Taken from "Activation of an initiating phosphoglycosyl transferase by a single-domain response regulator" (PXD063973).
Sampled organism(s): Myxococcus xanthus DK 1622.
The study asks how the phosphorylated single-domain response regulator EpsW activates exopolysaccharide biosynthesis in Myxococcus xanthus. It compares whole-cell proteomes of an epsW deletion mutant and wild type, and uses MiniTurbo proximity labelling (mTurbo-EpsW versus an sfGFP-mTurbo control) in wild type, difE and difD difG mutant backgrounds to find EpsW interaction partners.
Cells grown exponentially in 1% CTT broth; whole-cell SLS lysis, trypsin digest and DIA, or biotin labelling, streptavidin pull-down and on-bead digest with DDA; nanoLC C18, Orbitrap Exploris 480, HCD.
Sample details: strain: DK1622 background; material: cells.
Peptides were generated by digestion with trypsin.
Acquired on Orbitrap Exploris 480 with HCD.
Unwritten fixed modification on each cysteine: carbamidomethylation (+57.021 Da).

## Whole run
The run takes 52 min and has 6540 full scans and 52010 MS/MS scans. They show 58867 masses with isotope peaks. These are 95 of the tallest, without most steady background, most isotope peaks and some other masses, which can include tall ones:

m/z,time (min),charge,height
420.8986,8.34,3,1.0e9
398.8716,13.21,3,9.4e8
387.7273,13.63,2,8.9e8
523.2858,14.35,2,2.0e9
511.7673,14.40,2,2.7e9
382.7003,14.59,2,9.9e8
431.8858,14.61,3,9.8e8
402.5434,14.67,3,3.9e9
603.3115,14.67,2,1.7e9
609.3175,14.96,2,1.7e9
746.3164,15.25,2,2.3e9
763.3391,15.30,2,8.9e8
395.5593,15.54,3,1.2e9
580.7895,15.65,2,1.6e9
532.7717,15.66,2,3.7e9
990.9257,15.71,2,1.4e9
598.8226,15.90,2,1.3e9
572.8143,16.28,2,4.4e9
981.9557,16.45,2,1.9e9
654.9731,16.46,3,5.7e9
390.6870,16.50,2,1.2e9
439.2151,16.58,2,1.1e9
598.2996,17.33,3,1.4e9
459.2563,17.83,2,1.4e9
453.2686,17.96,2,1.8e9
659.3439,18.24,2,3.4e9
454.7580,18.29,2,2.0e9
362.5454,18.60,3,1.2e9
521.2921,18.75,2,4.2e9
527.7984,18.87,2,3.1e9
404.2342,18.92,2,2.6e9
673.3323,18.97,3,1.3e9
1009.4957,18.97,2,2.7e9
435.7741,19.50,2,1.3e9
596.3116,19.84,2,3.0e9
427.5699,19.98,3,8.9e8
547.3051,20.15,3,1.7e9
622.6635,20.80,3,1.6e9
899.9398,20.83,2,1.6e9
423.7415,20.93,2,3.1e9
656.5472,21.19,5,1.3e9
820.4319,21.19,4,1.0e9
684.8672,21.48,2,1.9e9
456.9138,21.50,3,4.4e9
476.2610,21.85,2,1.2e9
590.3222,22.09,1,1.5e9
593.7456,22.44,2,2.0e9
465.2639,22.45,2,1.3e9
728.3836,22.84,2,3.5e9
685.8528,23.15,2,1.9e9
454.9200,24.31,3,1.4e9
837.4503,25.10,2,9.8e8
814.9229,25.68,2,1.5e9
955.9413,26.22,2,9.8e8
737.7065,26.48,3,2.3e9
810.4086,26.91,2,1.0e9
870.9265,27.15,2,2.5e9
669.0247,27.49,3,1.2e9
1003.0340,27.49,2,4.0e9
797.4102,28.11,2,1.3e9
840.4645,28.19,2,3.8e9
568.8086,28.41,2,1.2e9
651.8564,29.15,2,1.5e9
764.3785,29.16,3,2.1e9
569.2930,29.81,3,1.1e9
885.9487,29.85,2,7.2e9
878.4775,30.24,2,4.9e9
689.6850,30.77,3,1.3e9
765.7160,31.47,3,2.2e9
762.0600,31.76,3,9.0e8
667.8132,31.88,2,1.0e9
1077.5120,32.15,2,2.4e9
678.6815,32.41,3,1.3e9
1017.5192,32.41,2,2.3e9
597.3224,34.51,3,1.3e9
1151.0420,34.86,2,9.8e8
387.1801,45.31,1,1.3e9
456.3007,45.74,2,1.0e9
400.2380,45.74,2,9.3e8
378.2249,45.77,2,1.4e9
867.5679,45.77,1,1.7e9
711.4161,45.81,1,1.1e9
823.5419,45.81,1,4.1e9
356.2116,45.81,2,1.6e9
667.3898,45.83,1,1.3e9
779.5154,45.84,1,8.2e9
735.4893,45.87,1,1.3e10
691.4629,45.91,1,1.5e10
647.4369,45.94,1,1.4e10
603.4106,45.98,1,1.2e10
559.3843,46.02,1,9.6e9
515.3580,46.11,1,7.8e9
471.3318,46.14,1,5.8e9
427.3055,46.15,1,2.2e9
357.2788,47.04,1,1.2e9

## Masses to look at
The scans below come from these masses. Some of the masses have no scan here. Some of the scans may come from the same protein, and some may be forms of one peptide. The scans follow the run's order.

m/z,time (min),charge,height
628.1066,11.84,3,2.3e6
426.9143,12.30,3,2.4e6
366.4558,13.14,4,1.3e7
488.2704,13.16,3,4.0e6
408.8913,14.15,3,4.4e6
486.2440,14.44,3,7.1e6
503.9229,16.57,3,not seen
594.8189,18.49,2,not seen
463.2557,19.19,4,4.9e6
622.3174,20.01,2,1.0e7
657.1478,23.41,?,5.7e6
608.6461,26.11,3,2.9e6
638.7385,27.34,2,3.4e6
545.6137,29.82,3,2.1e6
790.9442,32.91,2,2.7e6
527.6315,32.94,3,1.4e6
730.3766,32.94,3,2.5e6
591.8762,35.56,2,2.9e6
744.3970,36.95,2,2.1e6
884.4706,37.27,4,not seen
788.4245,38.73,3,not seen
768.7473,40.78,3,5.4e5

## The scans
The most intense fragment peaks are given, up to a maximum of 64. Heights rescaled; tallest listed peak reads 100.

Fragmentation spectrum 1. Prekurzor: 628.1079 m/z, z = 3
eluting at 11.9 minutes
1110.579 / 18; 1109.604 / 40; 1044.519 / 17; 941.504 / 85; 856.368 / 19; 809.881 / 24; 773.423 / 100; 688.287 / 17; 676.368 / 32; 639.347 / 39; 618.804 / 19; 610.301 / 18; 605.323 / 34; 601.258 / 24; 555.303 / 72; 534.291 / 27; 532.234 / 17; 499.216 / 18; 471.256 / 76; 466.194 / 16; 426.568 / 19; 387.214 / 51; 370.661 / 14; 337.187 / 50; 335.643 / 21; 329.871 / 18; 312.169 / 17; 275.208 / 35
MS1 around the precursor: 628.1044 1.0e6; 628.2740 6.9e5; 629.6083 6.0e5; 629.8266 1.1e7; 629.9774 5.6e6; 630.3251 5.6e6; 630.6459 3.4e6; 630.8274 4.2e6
Interpreted peaks: no ion series assigned
What it could be: no peptide assigned

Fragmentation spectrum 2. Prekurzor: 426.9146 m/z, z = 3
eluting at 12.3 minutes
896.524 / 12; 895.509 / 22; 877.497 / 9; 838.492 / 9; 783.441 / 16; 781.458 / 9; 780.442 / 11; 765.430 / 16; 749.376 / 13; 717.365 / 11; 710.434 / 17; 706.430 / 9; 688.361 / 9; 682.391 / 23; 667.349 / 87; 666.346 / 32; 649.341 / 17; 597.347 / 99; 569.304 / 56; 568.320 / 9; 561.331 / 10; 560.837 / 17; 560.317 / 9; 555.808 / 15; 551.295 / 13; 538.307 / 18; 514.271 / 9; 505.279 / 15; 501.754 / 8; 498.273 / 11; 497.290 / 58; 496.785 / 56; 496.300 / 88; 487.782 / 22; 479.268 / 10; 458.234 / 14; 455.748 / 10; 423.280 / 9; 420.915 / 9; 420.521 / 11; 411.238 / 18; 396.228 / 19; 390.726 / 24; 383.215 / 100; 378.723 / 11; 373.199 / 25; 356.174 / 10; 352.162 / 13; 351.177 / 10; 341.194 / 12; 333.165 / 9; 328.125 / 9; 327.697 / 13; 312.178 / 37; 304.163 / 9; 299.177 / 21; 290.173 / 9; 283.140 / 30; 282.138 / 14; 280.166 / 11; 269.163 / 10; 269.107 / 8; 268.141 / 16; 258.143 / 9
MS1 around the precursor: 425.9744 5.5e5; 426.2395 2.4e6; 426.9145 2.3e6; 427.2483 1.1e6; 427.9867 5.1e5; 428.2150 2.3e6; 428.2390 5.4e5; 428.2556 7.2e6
Interpreted peaks: {"y2 +HR": 312.178, "y3 +A": 383.215, "y4 +L": 496.300, "y5 +T": 597.347, "y5++": 299.177, "y6 +L": 710.434, "y7 +A": 781.458, "y8 +G": 838.492, "y9 +G": 895.509, "y10++ +P": 496.785, "y11++ +K": 560.837, "b6": 498.273, "b7 +A": 569.304, "b8 +L": 682.391, "b9 +T": 783.441, "b10 +L": 896.524, "y4-NH3": 479.268, "y5-H2O++": 290.173, "y8-NH3++": 411.238, "y9-H2O": 877.497, "y10-H2O++": 487.782, "b3-H2O": 269.163, "b7-H2O": 551.295, "b9-H2O": 765.430, "precursor-H2O+++": 420.915, "internal-PGGA": 283.140, "internal-PGGAL": 396.228, "y10++ isotope": 497.290}
What it could be:
1. GTKPGGALTLAHR (0.99)
From: Uncharacterized protein (MXAN_6932, Q1CX27)

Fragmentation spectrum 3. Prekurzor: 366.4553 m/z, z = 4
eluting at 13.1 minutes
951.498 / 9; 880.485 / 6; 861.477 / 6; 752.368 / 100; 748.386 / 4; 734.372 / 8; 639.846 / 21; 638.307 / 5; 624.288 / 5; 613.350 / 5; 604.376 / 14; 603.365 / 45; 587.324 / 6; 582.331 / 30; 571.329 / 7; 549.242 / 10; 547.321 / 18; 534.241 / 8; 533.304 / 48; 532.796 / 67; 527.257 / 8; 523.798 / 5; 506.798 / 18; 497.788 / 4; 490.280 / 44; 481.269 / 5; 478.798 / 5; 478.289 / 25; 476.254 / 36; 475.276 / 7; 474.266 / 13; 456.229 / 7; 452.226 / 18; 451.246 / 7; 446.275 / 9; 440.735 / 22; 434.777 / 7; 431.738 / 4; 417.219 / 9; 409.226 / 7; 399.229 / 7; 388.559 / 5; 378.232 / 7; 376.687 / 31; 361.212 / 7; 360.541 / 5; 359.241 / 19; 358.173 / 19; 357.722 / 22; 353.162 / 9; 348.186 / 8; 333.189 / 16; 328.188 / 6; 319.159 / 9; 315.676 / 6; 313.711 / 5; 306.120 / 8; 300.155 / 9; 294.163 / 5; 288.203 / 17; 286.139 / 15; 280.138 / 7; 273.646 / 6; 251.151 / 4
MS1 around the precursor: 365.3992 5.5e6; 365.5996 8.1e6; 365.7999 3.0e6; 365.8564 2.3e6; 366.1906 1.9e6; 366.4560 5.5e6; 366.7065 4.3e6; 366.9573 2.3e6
Interpreted peaks: {"y3 +DGK": 319.159, "y5 +AH": 527.257, "y7 +PQ": 752.368, "y7++": 376.687, "y8++ +K": 440.735, "y8+++": 294.163, "y9 +A": 951.498, "y9++": 476.254, "y10++ +L": 532.796, "y11++ +V": 582.331, "y11+++": 388.559, "y12++ +D": 639.846, "b3 +LAD": 300.155, "b4 +V": 399.229, "y10-H2O++": 523.798, "internal-ADV": 286.139, "internal-DVL": 328.188, "internal-PQAHD": 549.242}
What it could be:
1. LADVLAKPQAHDGK (0.99)
From: DUF4920 domain-containing protein (MXAN_1455, Q1DCB1)

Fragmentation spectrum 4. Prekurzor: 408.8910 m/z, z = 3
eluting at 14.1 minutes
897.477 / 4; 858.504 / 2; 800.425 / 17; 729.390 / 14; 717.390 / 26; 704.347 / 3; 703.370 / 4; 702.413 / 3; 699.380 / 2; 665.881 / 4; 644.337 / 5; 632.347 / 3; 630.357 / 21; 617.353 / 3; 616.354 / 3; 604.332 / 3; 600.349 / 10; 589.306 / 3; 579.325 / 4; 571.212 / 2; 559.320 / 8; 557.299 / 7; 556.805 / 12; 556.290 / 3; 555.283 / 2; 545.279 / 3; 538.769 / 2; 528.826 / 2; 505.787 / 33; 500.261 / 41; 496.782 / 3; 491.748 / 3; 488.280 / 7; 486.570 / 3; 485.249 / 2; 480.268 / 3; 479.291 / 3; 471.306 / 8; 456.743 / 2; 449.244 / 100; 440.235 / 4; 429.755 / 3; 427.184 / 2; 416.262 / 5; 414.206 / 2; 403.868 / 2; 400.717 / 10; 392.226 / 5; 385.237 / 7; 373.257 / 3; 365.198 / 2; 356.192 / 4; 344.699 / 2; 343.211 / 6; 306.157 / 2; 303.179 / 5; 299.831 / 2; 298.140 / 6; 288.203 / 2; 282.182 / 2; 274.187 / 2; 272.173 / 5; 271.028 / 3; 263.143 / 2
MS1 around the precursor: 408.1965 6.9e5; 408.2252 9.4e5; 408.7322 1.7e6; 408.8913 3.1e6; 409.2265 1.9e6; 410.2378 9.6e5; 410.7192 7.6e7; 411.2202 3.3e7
Interpreted peaks: {"y2 +PR": 272.173, "y3 +A": 343.211, "y4 +K": 471.306, "y5 +E": 600.349, "y6 +E": 729.390, "y6++": 365.198, "y7 +A": 800.425, "y7++": 400.717, "y8 +P": 897.477, "y8++": 449.244, "y8+++": 299.831, "y9++ +L": 505.787, "y6-H2O++": 356.192, "y8-H2O++": 440.235, "y9-H2O++": 496.782, "internal-LPA": 282.182, "internal-PAE": 298.140, "internal-PAEE": 427.184}
What it could be:
1. DVLPAEEKAPR (0.99)
From: Uncharacterized protein (MXAN_6932, Q1CX27)

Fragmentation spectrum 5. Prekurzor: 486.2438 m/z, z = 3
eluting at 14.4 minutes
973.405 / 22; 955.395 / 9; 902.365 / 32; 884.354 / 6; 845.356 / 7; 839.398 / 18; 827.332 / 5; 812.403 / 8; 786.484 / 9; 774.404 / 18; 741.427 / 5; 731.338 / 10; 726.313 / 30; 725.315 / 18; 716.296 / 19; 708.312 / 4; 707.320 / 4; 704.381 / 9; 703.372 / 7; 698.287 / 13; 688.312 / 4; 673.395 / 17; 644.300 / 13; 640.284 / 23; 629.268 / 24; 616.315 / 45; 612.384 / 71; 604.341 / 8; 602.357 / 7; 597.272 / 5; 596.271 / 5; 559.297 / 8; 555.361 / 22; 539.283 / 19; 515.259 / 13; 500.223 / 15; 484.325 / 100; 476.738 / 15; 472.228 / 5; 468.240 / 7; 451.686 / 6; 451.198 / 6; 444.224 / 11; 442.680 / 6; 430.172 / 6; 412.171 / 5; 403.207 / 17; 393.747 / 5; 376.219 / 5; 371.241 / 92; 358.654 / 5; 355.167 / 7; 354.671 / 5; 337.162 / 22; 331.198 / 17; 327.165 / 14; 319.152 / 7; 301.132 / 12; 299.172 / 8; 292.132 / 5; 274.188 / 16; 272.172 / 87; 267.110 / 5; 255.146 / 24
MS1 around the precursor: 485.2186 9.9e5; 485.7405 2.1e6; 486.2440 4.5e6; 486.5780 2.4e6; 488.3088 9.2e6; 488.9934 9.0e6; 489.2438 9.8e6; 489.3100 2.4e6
Interpreted peaks: {"y2 +PR": 272.172, "y3 +V": 371.241, "y4 +I": 484.325, "y5 +A": 555.361, "y6 +G": 612.384, "y7 +E": 741.427, "b3 +AQH": 337.162, "b4 +Y": 500.223, "b5 +E": 629.268, "b6 +S": 716.296, "b6++": 358.654, "b8 +EG": 902.365, "b8++": 451.686, "b9 +A": 973.405, "y2-NH3": 255.146, "b3-H2O": 319.152, "b6-H2O": 698.287, "b7-H2O": 827.332, "b8-H2O": 884.354, "b8-H2O++": 442.680, "b9-H2O": 955.395, "a4": 472.228, "internal-HY": 301.132, "internal-HYE": 430.172}
What it could be:
1. AQHYESEGAIVPR (0.99)
From: DUF4920 domain-containing protein (MXAN_1455, Q1DCB1)

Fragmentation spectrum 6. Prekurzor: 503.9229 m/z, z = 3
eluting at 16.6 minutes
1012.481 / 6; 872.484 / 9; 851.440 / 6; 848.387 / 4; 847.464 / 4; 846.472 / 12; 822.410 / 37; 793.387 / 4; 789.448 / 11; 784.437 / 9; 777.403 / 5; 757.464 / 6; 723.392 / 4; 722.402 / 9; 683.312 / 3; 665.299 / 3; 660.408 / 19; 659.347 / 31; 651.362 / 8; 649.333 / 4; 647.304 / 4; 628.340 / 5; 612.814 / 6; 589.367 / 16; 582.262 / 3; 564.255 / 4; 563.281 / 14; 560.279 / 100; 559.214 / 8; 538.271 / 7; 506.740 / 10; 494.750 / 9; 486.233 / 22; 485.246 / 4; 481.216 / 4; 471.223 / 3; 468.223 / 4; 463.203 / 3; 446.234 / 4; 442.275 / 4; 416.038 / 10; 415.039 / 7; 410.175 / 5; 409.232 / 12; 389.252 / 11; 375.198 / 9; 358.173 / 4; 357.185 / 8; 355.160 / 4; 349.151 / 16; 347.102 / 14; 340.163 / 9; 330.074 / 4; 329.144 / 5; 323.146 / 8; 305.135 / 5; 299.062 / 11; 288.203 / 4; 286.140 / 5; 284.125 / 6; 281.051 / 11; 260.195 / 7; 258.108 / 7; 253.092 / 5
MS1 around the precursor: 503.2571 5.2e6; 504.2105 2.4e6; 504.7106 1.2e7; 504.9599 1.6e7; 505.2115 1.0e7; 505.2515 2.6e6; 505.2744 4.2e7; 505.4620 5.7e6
Interpreted peaks: {"y8++": 471.223, "y9 +A": 1012.481, "y9++": 506.740, "y10++ +I": 563.281, "y11++ +V": 612.814, "b3 +ADV": 286.140}
What it could be:
1. ADVVIADDHDIQAK (0.90)
From: Uncharacterized protein (MXAN_6932, Q1CX27)

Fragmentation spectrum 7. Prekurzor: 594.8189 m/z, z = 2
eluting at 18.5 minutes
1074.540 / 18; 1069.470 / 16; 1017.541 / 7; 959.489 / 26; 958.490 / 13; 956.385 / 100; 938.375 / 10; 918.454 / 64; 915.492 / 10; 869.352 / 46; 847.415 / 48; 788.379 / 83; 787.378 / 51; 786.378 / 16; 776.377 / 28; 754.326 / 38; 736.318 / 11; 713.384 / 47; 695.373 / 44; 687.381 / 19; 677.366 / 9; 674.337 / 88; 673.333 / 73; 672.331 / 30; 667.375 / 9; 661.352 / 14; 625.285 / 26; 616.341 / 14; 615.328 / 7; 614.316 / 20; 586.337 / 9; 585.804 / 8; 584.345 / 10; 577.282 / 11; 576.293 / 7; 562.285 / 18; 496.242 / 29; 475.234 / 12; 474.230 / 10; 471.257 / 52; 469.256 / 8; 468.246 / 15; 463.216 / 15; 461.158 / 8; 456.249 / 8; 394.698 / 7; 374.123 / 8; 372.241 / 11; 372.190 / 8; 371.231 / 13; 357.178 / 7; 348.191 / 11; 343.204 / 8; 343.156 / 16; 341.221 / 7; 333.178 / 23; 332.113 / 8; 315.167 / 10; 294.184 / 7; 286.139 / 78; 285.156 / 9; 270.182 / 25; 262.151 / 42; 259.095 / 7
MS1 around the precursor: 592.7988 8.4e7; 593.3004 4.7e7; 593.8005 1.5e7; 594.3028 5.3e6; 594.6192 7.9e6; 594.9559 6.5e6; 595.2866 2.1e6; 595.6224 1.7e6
Interpreted peaks: {"y3 +SNK": 348.191, "y4 +D": 463.216, "y5 +V": 562.285, "y6 +V": 661.352, "y7 +D": 776.377, "y8 +A": 847.415, "y9 +A": 918.454, "y11 +GV": 1074.540, "b3 +LGV": 270.182, "b4 +A": 341.221, "precursor-NH3++": 585.804}
What it could be:
1. LGVAADVVDSNK isolated at M+1 (0.99)
From: Uncharacterized protein (MXAN_6932, Q1CX27)

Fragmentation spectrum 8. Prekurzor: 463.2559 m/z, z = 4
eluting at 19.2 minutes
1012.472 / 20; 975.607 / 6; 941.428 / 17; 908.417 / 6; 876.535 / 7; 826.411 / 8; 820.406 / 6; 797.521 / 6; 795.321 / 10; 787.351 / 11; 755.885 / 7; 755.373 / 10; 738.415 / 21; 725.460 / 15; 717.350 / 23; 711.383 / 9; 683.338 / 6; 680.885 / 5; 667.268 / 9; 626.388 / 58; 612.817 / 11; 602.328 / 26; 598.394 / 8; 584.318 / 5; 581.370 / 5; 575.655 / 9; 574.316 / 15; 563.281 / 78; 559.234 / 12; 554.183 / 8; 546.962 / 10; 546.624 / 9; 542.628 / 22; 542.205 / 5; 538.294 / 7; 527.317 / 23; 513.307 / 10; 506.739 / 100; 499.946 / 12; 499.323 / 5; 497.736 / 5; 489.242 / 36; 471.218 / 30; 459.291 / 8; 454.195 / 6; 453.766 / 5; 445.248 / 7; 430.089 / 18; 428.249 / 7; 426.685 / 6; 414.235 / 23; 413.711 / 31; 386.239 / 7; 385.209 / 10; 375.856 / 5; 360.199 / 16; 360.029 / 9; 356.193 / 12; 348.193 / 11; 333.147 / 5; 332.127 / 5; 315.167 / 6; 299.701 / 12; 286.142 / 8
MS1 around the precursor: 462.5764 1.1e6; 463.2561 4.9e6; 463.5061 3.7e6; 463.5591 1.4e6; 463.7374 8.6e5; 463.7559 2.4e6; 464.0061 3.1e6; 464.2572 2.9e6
Relative to scan 6, the neutral mass is about 340.25 Da heavier. The peaks in common include scan 6's y8++, y9, y9++, y10++ and y11++. Moved by the same mass: that scan's b3 to 626.388 (b6 here).
Interpreted peaks: {"y4": 459.291, "y5 +D": 574.316, "y6 +H": 711.383, "y6++": 356.193, "y7 +D": 826.411, "y7++": 413.711, "y8 +D": 941.428, "y8++": 471.218, "y9 +A": 1012.472, "y9++": 506.739, "y10++ +I": 563.281, "y10+++": 375.856, "y11++ +V": 612.817, "y14++ +ADV": 755.373, "y15+++ +K": 546.624, "y16+++ +L": 584.318, "b5": 527.317, "b6 +V": 626.388, "b7 +V": 725.460, "y9-H2O++": 497.736, "a5": 499.323, "a6": 598.394, "internal-ADV": 286.142, "internal-KAD": 315.167, "internal-ADVV": 385.209, "internal-KADV": 414.235, "internal-LKAD": 428.249, "y15+++ isotope": 546.962}
What it could be:
1. VLKADVVIADDHDIQAK (0.99)
From: Uncharacterized protein (MXAN_6932, Q1CX27)
Further peaks fit a co-eluting peptide: ISEDNLDIENAR, 3+, precursor 463.56. Ions: y3 360.199, y4 489.242, b5 559.234, y5 602.328, y6 717.350, b7 787.351

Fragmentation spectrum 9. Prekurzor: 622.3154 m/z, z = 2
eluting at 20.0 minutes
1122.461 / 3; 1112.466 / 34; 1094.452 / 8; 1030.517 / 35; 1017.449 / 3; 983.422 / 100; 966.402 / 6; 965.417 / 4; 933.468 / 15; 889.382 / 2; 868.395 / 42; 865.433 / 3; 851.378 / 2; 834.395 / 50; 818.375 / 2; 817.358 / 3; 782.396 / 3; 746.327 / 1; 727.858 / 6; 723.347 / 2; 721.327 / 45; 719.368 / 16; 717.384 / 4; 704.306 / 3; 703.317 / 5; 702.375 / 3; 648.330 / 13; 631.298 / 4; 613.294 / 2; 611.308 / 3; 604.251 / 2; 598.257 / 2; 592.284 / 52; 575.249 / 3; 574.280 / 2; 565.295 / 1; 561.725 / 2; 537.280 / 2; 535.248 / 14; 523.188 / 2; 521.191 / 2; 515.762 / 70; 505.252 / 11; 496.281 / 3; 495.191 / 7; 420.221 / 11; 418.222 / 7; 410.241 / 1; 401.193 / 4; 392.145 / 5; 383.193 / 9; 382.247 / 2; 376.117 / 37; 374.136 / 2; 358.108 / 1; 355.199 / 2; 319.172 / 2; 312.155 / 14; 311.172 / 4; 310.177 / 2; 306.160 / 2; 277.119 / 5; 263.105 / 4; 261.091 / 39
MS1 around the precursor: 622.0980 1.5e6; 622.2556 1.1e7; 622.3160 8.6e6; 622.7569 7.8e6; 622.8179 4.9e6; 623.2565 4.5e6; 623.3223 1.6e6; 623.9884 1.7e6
Interpreted peaks: {"y3 +SGR": 319.172, "y4 +T": 420.221, "y5 +D": 535.248, "y6 +L": 648.330, "y7 +A": 719.368, "y8 +D": 834.395, "y9 +V": 933.468, "y10 +P": 1030.517, "y10++": 515.762, "y11++ +V": 565.295, "b4": 311.172, "b5 +V": 410.241, "y6-NH3": 631.298, "a5": 382.247, "internal-PVD": 312.155, "internal-PVDA": 383.193, "internal-PVDALD": 611.308}
What it could be:
1. GGVPVDALDTSGR (0.99)
From: Uncharacterized protein (MXAN_6932, Q1CX27)

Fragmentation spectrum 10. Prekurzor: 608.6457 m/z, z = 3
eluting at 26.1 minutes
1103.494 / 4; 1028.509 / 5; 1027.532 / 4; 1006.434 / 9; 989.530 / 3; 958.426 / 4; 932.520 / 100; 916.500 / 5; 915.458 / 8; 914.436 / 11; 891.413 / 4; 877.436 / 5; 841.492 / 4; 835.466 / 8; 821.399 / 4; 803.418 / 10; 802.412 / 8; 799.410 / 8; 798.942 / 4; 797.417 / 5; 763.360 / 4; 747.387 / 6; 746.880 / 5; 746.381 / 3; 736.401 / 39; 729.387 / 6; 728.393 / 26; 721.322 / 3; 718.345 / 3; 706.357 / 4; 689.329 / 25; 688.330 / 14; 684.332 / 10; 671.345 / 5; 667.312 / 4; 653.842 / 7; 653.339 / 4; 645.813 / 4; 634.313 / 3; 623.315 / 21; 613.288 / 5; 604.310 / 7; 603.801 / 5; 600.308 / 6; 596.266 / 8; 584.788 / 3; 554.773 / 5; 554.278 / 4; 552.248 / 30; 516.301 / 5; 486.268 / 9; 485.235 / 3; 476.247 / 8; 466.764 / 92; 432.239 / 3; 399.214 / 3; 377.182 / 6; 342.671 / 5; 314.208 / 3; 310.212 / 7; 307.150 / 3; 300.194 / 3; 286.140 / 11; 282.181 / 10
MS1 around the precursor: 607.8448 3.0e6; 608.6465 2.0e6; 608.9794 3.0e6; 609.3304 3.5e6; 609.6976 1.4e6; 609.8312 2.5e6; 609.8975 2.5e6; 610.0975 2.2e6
Interpreted peaks: {"y5": 486.268, "y6 +N": 600.308, "y7 +A": 671.345, "y9 +AG": 799.410, "y10 +D": 914.436, "y11 +I": 1027.532, "b5": 485.235, "b6 +Q": 613.288, "b7 +A": 684.332, "b8 +L": 797.417, "y16-NH3++": 746.880, "b6-NH3": 596.266, "b7-NH3": 667.312, "y16-NH3++ isotope": 747.387}
What it could be:
1. QADVAQALIDAGANPNAGK (0.90)
From: Uncharacterized protein (MXAN_6932, Q1CX27)

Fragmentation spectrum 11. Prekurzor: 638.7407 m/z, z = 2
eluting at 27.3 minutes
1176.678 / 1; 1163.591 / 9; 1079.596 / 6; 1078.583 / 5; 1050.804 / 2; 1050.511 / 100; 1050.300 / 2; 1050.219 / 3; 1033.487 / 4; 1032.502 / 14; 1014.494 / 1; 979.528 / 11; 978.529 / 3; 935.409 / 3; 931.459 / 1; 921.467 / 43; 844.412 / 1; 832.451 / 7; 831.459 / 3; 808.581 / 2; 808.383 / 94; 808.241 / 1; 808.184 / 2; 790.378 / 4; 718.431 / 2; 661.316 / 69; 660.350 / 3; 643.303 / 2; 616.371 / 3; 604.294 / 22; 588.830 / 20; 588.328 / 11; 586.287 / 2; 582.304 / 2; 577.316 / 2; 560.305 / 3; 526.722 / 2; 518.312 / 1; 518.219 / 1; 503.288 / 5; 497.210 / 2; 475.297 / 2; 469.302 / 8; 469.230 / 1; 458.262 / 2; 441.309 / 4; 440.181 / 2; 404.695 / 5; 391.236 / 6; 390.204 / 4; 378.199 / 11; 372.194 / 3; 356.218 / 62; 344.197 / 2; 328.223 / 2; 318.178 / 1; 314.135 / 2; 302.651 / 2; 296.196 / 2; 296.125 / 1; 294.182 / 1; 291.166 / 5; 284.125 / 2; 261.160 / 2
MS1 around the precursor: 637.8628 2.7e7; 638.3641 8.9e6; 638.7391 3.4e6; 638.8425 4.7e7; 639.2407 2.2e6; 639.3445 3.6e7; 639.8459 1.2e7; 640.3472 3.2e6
Interpreted peaks: no ion series assigned
What it could be: unknown
Seems to contain ions of: IIEIFGPESSGK, 2+, precursor 638.84. Ions: y3 291.166, b3 356.218, y4 378.199, b4 469.302, y6 604.294, b5 616.371, y7 661.316, y8 808.383, y9 921.467, y10 1050.511, y11 1163.591

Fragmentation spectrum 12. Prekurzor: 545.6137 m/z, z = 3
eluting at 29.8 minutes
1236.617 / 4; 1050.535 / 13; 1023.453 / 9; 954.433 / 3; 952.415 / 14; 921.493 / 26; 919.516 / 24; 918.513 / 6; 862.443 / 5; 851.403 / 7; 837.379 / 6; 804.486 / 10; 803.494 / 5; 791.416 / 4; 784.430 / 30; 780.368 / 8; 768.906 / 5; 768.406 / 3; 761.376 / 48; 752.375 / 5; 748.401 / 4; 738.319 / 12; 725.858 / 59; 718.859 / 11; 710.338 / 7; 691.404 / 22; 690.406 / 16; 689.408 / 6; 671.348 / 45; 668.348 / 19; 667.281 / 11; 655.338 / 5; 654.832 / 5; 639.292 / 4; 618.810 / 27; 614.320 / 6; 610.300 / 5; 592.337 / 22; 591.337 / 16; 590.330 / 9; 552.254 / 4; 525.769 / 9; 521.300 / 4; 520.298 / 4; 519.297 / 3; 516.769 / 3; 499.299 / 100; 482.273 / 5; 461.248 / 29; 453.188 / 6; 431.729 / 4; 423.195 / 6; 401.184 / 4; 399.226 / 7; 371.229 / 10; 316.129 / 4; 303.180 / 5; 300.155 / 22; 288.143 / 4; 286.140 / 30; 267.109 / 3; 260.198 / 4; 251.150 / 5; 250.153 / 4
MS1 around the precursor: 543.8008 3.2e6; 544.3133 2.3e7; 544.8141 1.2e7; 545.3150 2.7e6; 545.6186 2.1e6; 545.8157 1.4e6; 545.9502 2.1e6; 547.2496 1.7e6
Interpreted peaks: no ion series assigned
What it could be: not identified

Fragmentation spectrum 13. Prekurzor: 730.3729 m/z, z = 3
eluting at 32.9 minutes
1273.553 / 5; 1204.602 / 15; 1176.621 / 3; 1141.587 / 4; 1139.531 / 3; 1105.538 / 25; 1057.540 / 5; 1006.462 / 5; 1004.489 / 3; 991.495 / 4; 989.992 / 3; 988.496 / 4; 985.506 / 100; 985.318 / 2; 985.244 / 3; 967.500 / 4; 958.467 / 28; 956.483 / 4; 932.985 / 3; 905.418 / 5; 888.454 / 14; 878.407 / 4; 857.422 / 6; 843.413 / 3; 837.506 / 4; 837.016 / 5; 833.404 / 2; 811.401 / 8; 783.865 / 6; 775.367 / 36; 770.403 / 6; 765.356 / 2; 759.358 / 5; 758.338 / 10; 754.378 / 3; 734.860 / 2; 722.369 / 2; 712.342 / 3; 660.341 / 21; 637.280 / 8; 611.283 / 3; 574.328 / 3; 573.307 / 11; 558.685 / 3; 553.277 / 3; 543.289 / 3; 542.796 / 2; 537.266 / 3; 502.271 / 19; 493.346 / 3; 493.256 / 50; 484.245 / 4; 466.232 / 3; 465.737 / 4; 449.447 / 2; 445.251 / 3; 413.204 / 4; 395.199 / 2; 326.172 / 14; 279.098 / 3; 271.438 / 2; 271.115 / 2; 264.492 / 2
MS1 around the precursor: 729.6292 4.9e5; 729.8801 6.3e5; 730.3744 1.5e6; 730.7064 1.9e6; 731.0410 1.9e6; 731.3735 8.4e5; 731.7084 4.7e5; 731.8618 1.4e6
Interpreted peaks: {"y4": 445.251, "y5 +G": 502.271, "y6 +A": 573.307, "y7 +S": 660.341, "y8 +D": 775.367, "y9 +L": 888.454, "y10 +P": 985.506, "y10++": 493.256, "y11++ +V": 542.796, "y16++": 857.422, "b6": 754.378, "b7 +G": 811.401, "b8 +F": 958.467, "b9 +F": 1105.538, "b9++": 553.277, "b10 +V": 1204.602, "y8-NH3": 758.338, "y10-H2O": 967.500, "y10-H2O++": 484.245, "internal-DY": 279.098, "internal-PLD": 326.172, "internal-PLDS": 413.204}
What it could be:
1. VTFKDYGFFVPLDSAGAQAR (0.99)
From: DUF4920 domain-containing protein (MXAN_1455, Q1DCB1)

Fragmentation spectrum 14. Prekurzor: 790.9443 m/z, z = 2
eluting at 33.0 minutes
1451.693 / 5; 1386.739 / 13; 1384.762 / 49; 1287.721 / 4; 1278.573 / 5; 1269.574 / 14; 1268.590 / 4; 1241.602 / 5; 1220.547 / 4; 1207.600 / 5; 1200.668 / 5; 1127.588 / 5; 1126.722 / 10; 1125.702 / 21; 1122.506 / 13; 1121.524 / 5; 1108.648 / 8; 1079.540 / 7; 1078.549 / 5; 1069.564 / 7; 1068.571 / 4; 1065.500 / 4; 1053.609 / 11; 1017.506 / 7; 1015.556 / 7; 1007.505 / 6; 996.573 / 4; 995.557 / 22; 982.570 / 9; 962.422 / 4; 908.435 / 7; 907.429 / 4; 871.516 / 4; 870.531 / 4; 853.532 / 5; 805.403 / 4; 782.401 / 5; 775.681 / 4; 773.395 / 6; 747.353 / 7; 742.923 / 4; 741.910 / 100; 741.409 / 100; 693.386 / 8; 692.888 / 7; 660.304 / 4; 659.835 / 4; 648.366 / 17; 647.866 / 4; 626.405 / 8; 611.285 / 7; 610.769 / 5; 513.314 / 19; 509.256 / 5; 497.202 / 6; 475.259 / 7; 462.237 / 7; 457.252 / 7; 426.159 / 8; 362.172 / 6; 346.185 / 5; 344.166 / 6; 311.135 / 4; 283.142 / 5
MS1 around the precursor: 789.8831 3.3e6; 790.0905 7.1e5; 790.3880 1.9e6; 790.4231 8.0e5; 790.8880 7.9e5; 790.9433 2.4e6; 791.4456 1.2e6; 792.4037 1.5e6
Interpreted peaks: {"y5": 513.314, "y6 +L": 626.405, "y8 +NL": 853.532, "y9 +E": 982.570, "y10 +A": 1053.609, "y11 +F": 1200.668, "y12 +S": 1287.721, "y13 +P": 1384.762, "y13++": 692.888, "y14++ +P": 741.409, "b10": 1068.571, "y13++ isotope": 693.386, "y14++ isotope": 741.910}
What it could be:
1. VPPSFAENLLPVAAR (0.99)
From: ATP-dependent protease La (LON) domain protein (MXAN_6852, Q1CXA4)

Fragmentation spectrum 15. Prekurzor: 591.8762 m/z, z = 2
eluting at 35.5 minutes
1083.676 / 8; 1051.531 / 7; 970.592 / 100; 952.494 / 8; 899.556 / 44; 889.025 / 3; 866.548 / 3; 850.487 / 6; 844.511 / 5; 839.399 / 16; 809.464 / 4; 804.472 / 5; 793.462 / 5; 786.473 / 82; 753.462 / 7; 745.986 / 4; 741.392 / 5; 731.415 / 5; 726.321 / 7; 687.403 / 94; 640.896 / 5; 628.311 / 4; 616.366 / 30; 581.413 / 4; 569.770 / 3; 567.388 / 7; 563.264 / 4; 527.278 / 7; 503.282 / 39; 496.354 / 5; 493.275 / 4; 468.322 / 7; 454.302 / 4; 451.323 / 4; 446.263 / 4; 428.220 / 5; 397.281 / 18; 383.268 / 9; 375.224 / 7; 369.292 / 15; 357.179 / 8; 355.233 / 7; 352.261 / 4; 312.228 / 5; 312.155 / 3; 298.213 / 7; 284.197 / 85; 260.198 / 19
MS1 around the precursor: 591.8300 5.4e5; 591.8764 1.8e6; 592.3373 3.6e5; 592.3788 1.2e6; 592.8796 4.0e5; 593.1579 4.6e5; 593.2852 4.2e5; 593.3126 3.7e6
Interpreted peaks: {"y2 +LK": 260.198, "y3 +D": 375.224, "y4 +A": 446.263, "y5 +G": 503.282, "y6 +L": 616.366, "y7 +A": 687.403, "y8 +V": 786.473, "y9 +L": 899.556, "y10 +A": 970.592, "y11 +L": 1083.676, "b3 +VLA": 284.197, "b4 +L": 397.281, "b5 +V": 496.354, "b6 +A": 567.388, "internal-LAL": 298.213, "internal-ALVA": 355.233, "internal-LGAD": 357.179}
What it could be:
1. VLALVALGADLK (0.99)
From: Uncharacterized protein (MXAN_6932, Q1CX27)

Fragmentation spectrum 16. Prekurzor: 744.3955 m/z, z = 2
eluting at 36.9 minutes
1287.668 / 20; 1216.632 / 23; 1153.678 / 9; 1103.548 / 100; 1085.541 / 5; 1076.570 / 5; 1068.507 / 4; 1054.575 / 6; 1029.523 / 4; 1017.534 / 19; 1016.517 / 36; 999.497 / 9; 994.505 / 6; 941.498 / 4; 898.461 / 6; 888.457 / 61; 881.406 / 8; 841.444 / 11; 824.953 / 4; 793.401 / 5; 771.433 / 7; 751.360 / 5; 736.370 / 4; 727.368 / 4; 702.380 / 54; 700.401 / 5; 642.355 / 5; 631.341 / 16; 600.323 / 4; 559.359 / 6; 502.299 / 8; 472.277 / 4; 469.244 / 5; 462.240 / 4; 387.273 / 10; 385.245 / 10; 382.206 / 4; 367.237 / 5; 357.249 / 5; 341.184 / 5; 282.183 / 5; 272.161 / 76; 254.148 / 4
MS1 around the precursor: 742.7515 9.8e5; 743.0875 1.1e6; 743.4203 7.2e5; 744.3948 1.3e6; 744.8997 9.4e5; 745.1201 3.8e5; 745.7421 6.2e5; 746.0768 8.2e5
Interpreted peaks: {"y3 +LVR": 387.273, "y4 +D": 502.299, "y5 +E": 631.341, "y6 +A": 702.380, "y7 +W": 888.457, "y8 +Q": 1016.517, "y9 +S": 1103.548, "y10 +L": 1216.632, "y11 +A": 1287.668, "b3 +SLA": 272.161, "b4 +L": 385.245, "b5 +S": 472.277, "y8-NH3": 999.497, "y9-H2O": 1085.541, "b3-H2O": 254.148, "b4-H2O": 367.237, "a4": 357.249}
What it could be:
1. SLALSQWAEDLVR (0.99)
From: Uncharacterized protein (MXAN_6932, Q1CX27)

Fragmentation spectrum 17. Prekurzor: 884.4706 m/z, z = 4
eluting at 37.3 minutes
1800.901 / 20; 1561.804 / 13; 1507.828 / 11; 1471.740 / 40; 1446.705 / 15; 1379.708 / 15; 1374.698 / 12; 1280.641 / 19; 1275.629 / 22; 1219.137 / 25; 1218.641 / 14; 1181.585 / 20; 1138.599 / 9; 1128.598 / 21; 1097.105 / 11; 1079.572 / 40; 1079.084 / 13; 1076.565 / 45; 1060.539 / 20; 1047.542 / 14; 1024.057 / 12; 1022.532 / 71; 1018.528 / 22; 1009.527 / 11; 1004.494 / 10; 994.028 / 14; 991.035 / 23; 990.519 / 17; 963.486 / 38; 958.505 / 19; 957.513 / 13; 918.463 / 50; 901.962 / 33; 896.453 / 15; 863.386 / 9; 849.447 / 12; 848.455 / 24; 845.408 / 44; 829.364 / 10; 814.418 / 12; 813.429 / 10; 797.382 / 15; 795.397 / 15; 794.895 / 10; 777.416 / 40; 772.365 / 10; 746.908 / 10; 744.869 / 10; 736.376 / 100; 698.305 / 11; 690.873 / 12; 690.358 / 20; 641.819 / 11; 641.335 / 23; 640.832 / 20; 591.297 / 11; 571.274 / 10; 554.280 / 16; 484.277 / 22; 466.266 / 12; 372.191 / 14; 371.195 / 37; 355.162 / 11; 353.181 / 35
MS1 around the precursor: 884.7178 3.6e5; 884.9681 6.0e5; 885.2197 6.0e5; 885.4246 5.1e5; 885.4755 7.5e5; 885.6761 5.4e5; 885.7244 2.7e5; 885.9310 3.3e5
Interpreted peaks: no ion series assigned
What it could be: none found

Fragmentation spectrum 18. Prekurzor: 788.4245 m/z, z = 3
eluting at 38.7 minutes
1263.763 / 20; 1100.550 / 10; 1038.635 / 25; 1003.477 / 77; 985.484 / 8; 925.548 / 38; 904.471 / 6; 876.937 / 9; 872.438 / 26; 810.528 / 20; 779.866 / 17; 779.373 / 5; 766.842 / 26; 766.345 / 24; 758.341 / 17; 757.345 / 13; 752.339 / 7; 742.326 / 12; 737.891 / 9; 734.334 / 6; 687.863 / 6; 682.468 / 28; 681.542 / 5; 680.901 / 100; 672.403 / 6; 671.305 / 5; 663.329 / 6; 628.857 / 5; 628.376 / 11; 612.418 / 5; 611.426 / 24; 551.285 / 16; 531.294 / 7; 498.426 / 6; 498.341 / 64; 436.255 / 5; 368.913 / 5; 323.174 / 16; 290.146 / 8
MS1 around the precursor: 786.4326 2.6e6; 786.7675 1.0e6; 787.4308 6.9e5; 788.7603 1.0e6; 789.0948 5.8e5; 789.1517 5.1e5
Interpreted peaks: {"y4": 498.341, "y5 +I": 611.426, "y6 +A": 682.468, "y7 +Q": 810.528, "y8 +D": 925.548, "y9 +L": 1038.635, "y11 +PQ": 1263.763, "y12++ +P": 680.901, "b6": 628.376, "b8 +DE": 872.438, "b9 +M": 1003.477, "b10 +P": 1100.550, "b12++ +PQ": 663.329, "b16++": 876.937, "y12-NH3++": 672.403, "b9-H2O": 985.484, "internal-PPQ": 323.174, "internal-PPQL": 436.255, "internal-PPQLD": 551.285}
What it could be:
1. KADSLLDEMPPQLDQAIPLLR (0.99)
From: Uncharacterized protein (MXAN_6932, Q1CX27)

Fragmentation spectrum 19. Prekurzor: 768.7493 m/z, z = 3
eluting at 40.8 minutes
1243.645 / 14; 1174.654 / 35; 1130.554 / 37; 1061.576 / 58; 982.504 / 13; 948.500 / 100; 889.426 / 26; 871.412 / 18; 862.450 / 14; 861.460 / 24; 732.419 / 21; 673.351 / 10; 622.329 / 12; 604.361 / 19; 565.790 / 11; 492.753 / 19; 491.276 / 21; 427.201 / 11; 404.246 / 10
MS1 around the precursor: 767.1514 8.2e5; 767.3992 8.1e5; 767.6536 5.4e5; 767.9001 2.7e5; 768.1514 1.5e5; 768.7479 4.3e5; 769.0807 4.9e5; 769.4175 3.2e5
Interpreted peaks: {"y4": 404.246, "y5 +S": 491.276, "y6 +L": 604.361, "y7 +Q": 732.419, "y8 +E": 861.460, "y9 +S": 948.500, "y10 +I": 1061.576, "y11 +I": 1174.654, "b10": 889.426, "b12 +LQ": 1130.554, "b13 +I": 1243.645, "b10-H2O": 871.412}
What it could be:
1. IGSTGEAATTLQIISEQLSSAVK (0.90)
From: Methyl-accepting chemotaxis protein (MXAN_6027, Q1CZL1)

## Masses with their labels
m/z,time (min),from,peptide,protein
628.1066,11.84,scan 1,unlabelled,-
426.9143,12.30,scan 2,GTKPGGALTLAHR,Uncharacterized protein (Q1CX27)
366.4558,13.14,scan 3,LADVLAKPQAHDGK,DUF4920 domain-containing protein (Q1DCB1)
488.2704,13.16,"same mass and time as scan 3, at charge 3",LADVLAKPQAHDGK,DUF4920 domain-containing protein (Q1DCB1)
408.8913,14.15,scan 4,DVLPAEEKAPR,Uncharacterized protein (Q1CX27)
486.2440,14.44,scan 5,AQHYESEGAIVPR,DUF4920 domain-containing protein (Q1DCB1)
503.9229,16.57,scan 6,ADVVIADDHDIQAK,Uncharacterized protein (Q1CX27)
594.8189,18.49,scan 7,LGVAADVVDSNK isolated at M+1,Uncharacterized protein (Q1CX27)
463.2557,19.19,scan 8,VLKADVVIADDHDIQAK,Uncharacterized protein (Q1CX27)
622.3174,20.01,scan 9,GGVPVDALDTSGR,Uncharacterized protein (Q1CX27)
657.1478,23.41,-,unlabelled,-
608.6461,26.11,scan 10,QADVAQALIDAGANPNAGK,Uncharacterized protein (Q1CX27)
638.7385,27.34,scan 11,unlabelled,-
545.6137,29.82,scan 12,unlabelled,-
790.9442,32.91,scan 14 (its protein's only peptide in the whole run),VPPSFAENLLPVAAR,ATP-dependent protease La (LON) domain protein (Q1CXA4) (rests on one peptide)
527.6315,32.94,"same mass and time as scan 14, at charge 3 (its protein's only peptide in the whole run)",VPPSFAENLLPVAAR,ATP-dependent protease La (LON) domain protein (Q1CXA4) (rests on one peptide)
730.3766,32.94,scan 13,VTFKDYGFFVPLDSAGAQAR,DUF4920 domain-containing protein (Q1DCB1)
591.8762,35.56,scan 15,VLALVALGADLK,Uncharacterized protein (Q1CX27)
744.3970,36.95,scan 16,SLALSQWAEDLVR,Uncharacterized protein (Q1CX27)
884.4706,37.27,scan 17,unlabelled,-
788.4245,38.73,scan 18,KADSLLDEMPPQLDQAIPLLR,Uncharacterized protein (Q1CX27)
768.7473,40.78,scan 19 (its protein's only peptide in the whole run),IGSTGEAATTLQIISEQLSSAVK,Methyl-accepting chemotaxis protein (Q1CZL1) (rests on one peptide)

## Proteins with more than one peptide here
- Scans 2, 4, 6, 7, 8, 9, 10, 15, 16 and 18: 10 peptides of Uncharacterized protein (MXAN_6932, Q1CX27). These scans cover residues 24-44, 96-108, 111-123, 261-272, 300-311, 333-345, 353-371, 506-516 and 603-619 of its 669 residues.
- Scans 3, 5 and 13: 3 peptides of DUF4920 domain-containing protein (MXAN_1455, Q1DCB1). These scans cover residues 107-120, 154-173 and 188-200 of its 220 residues.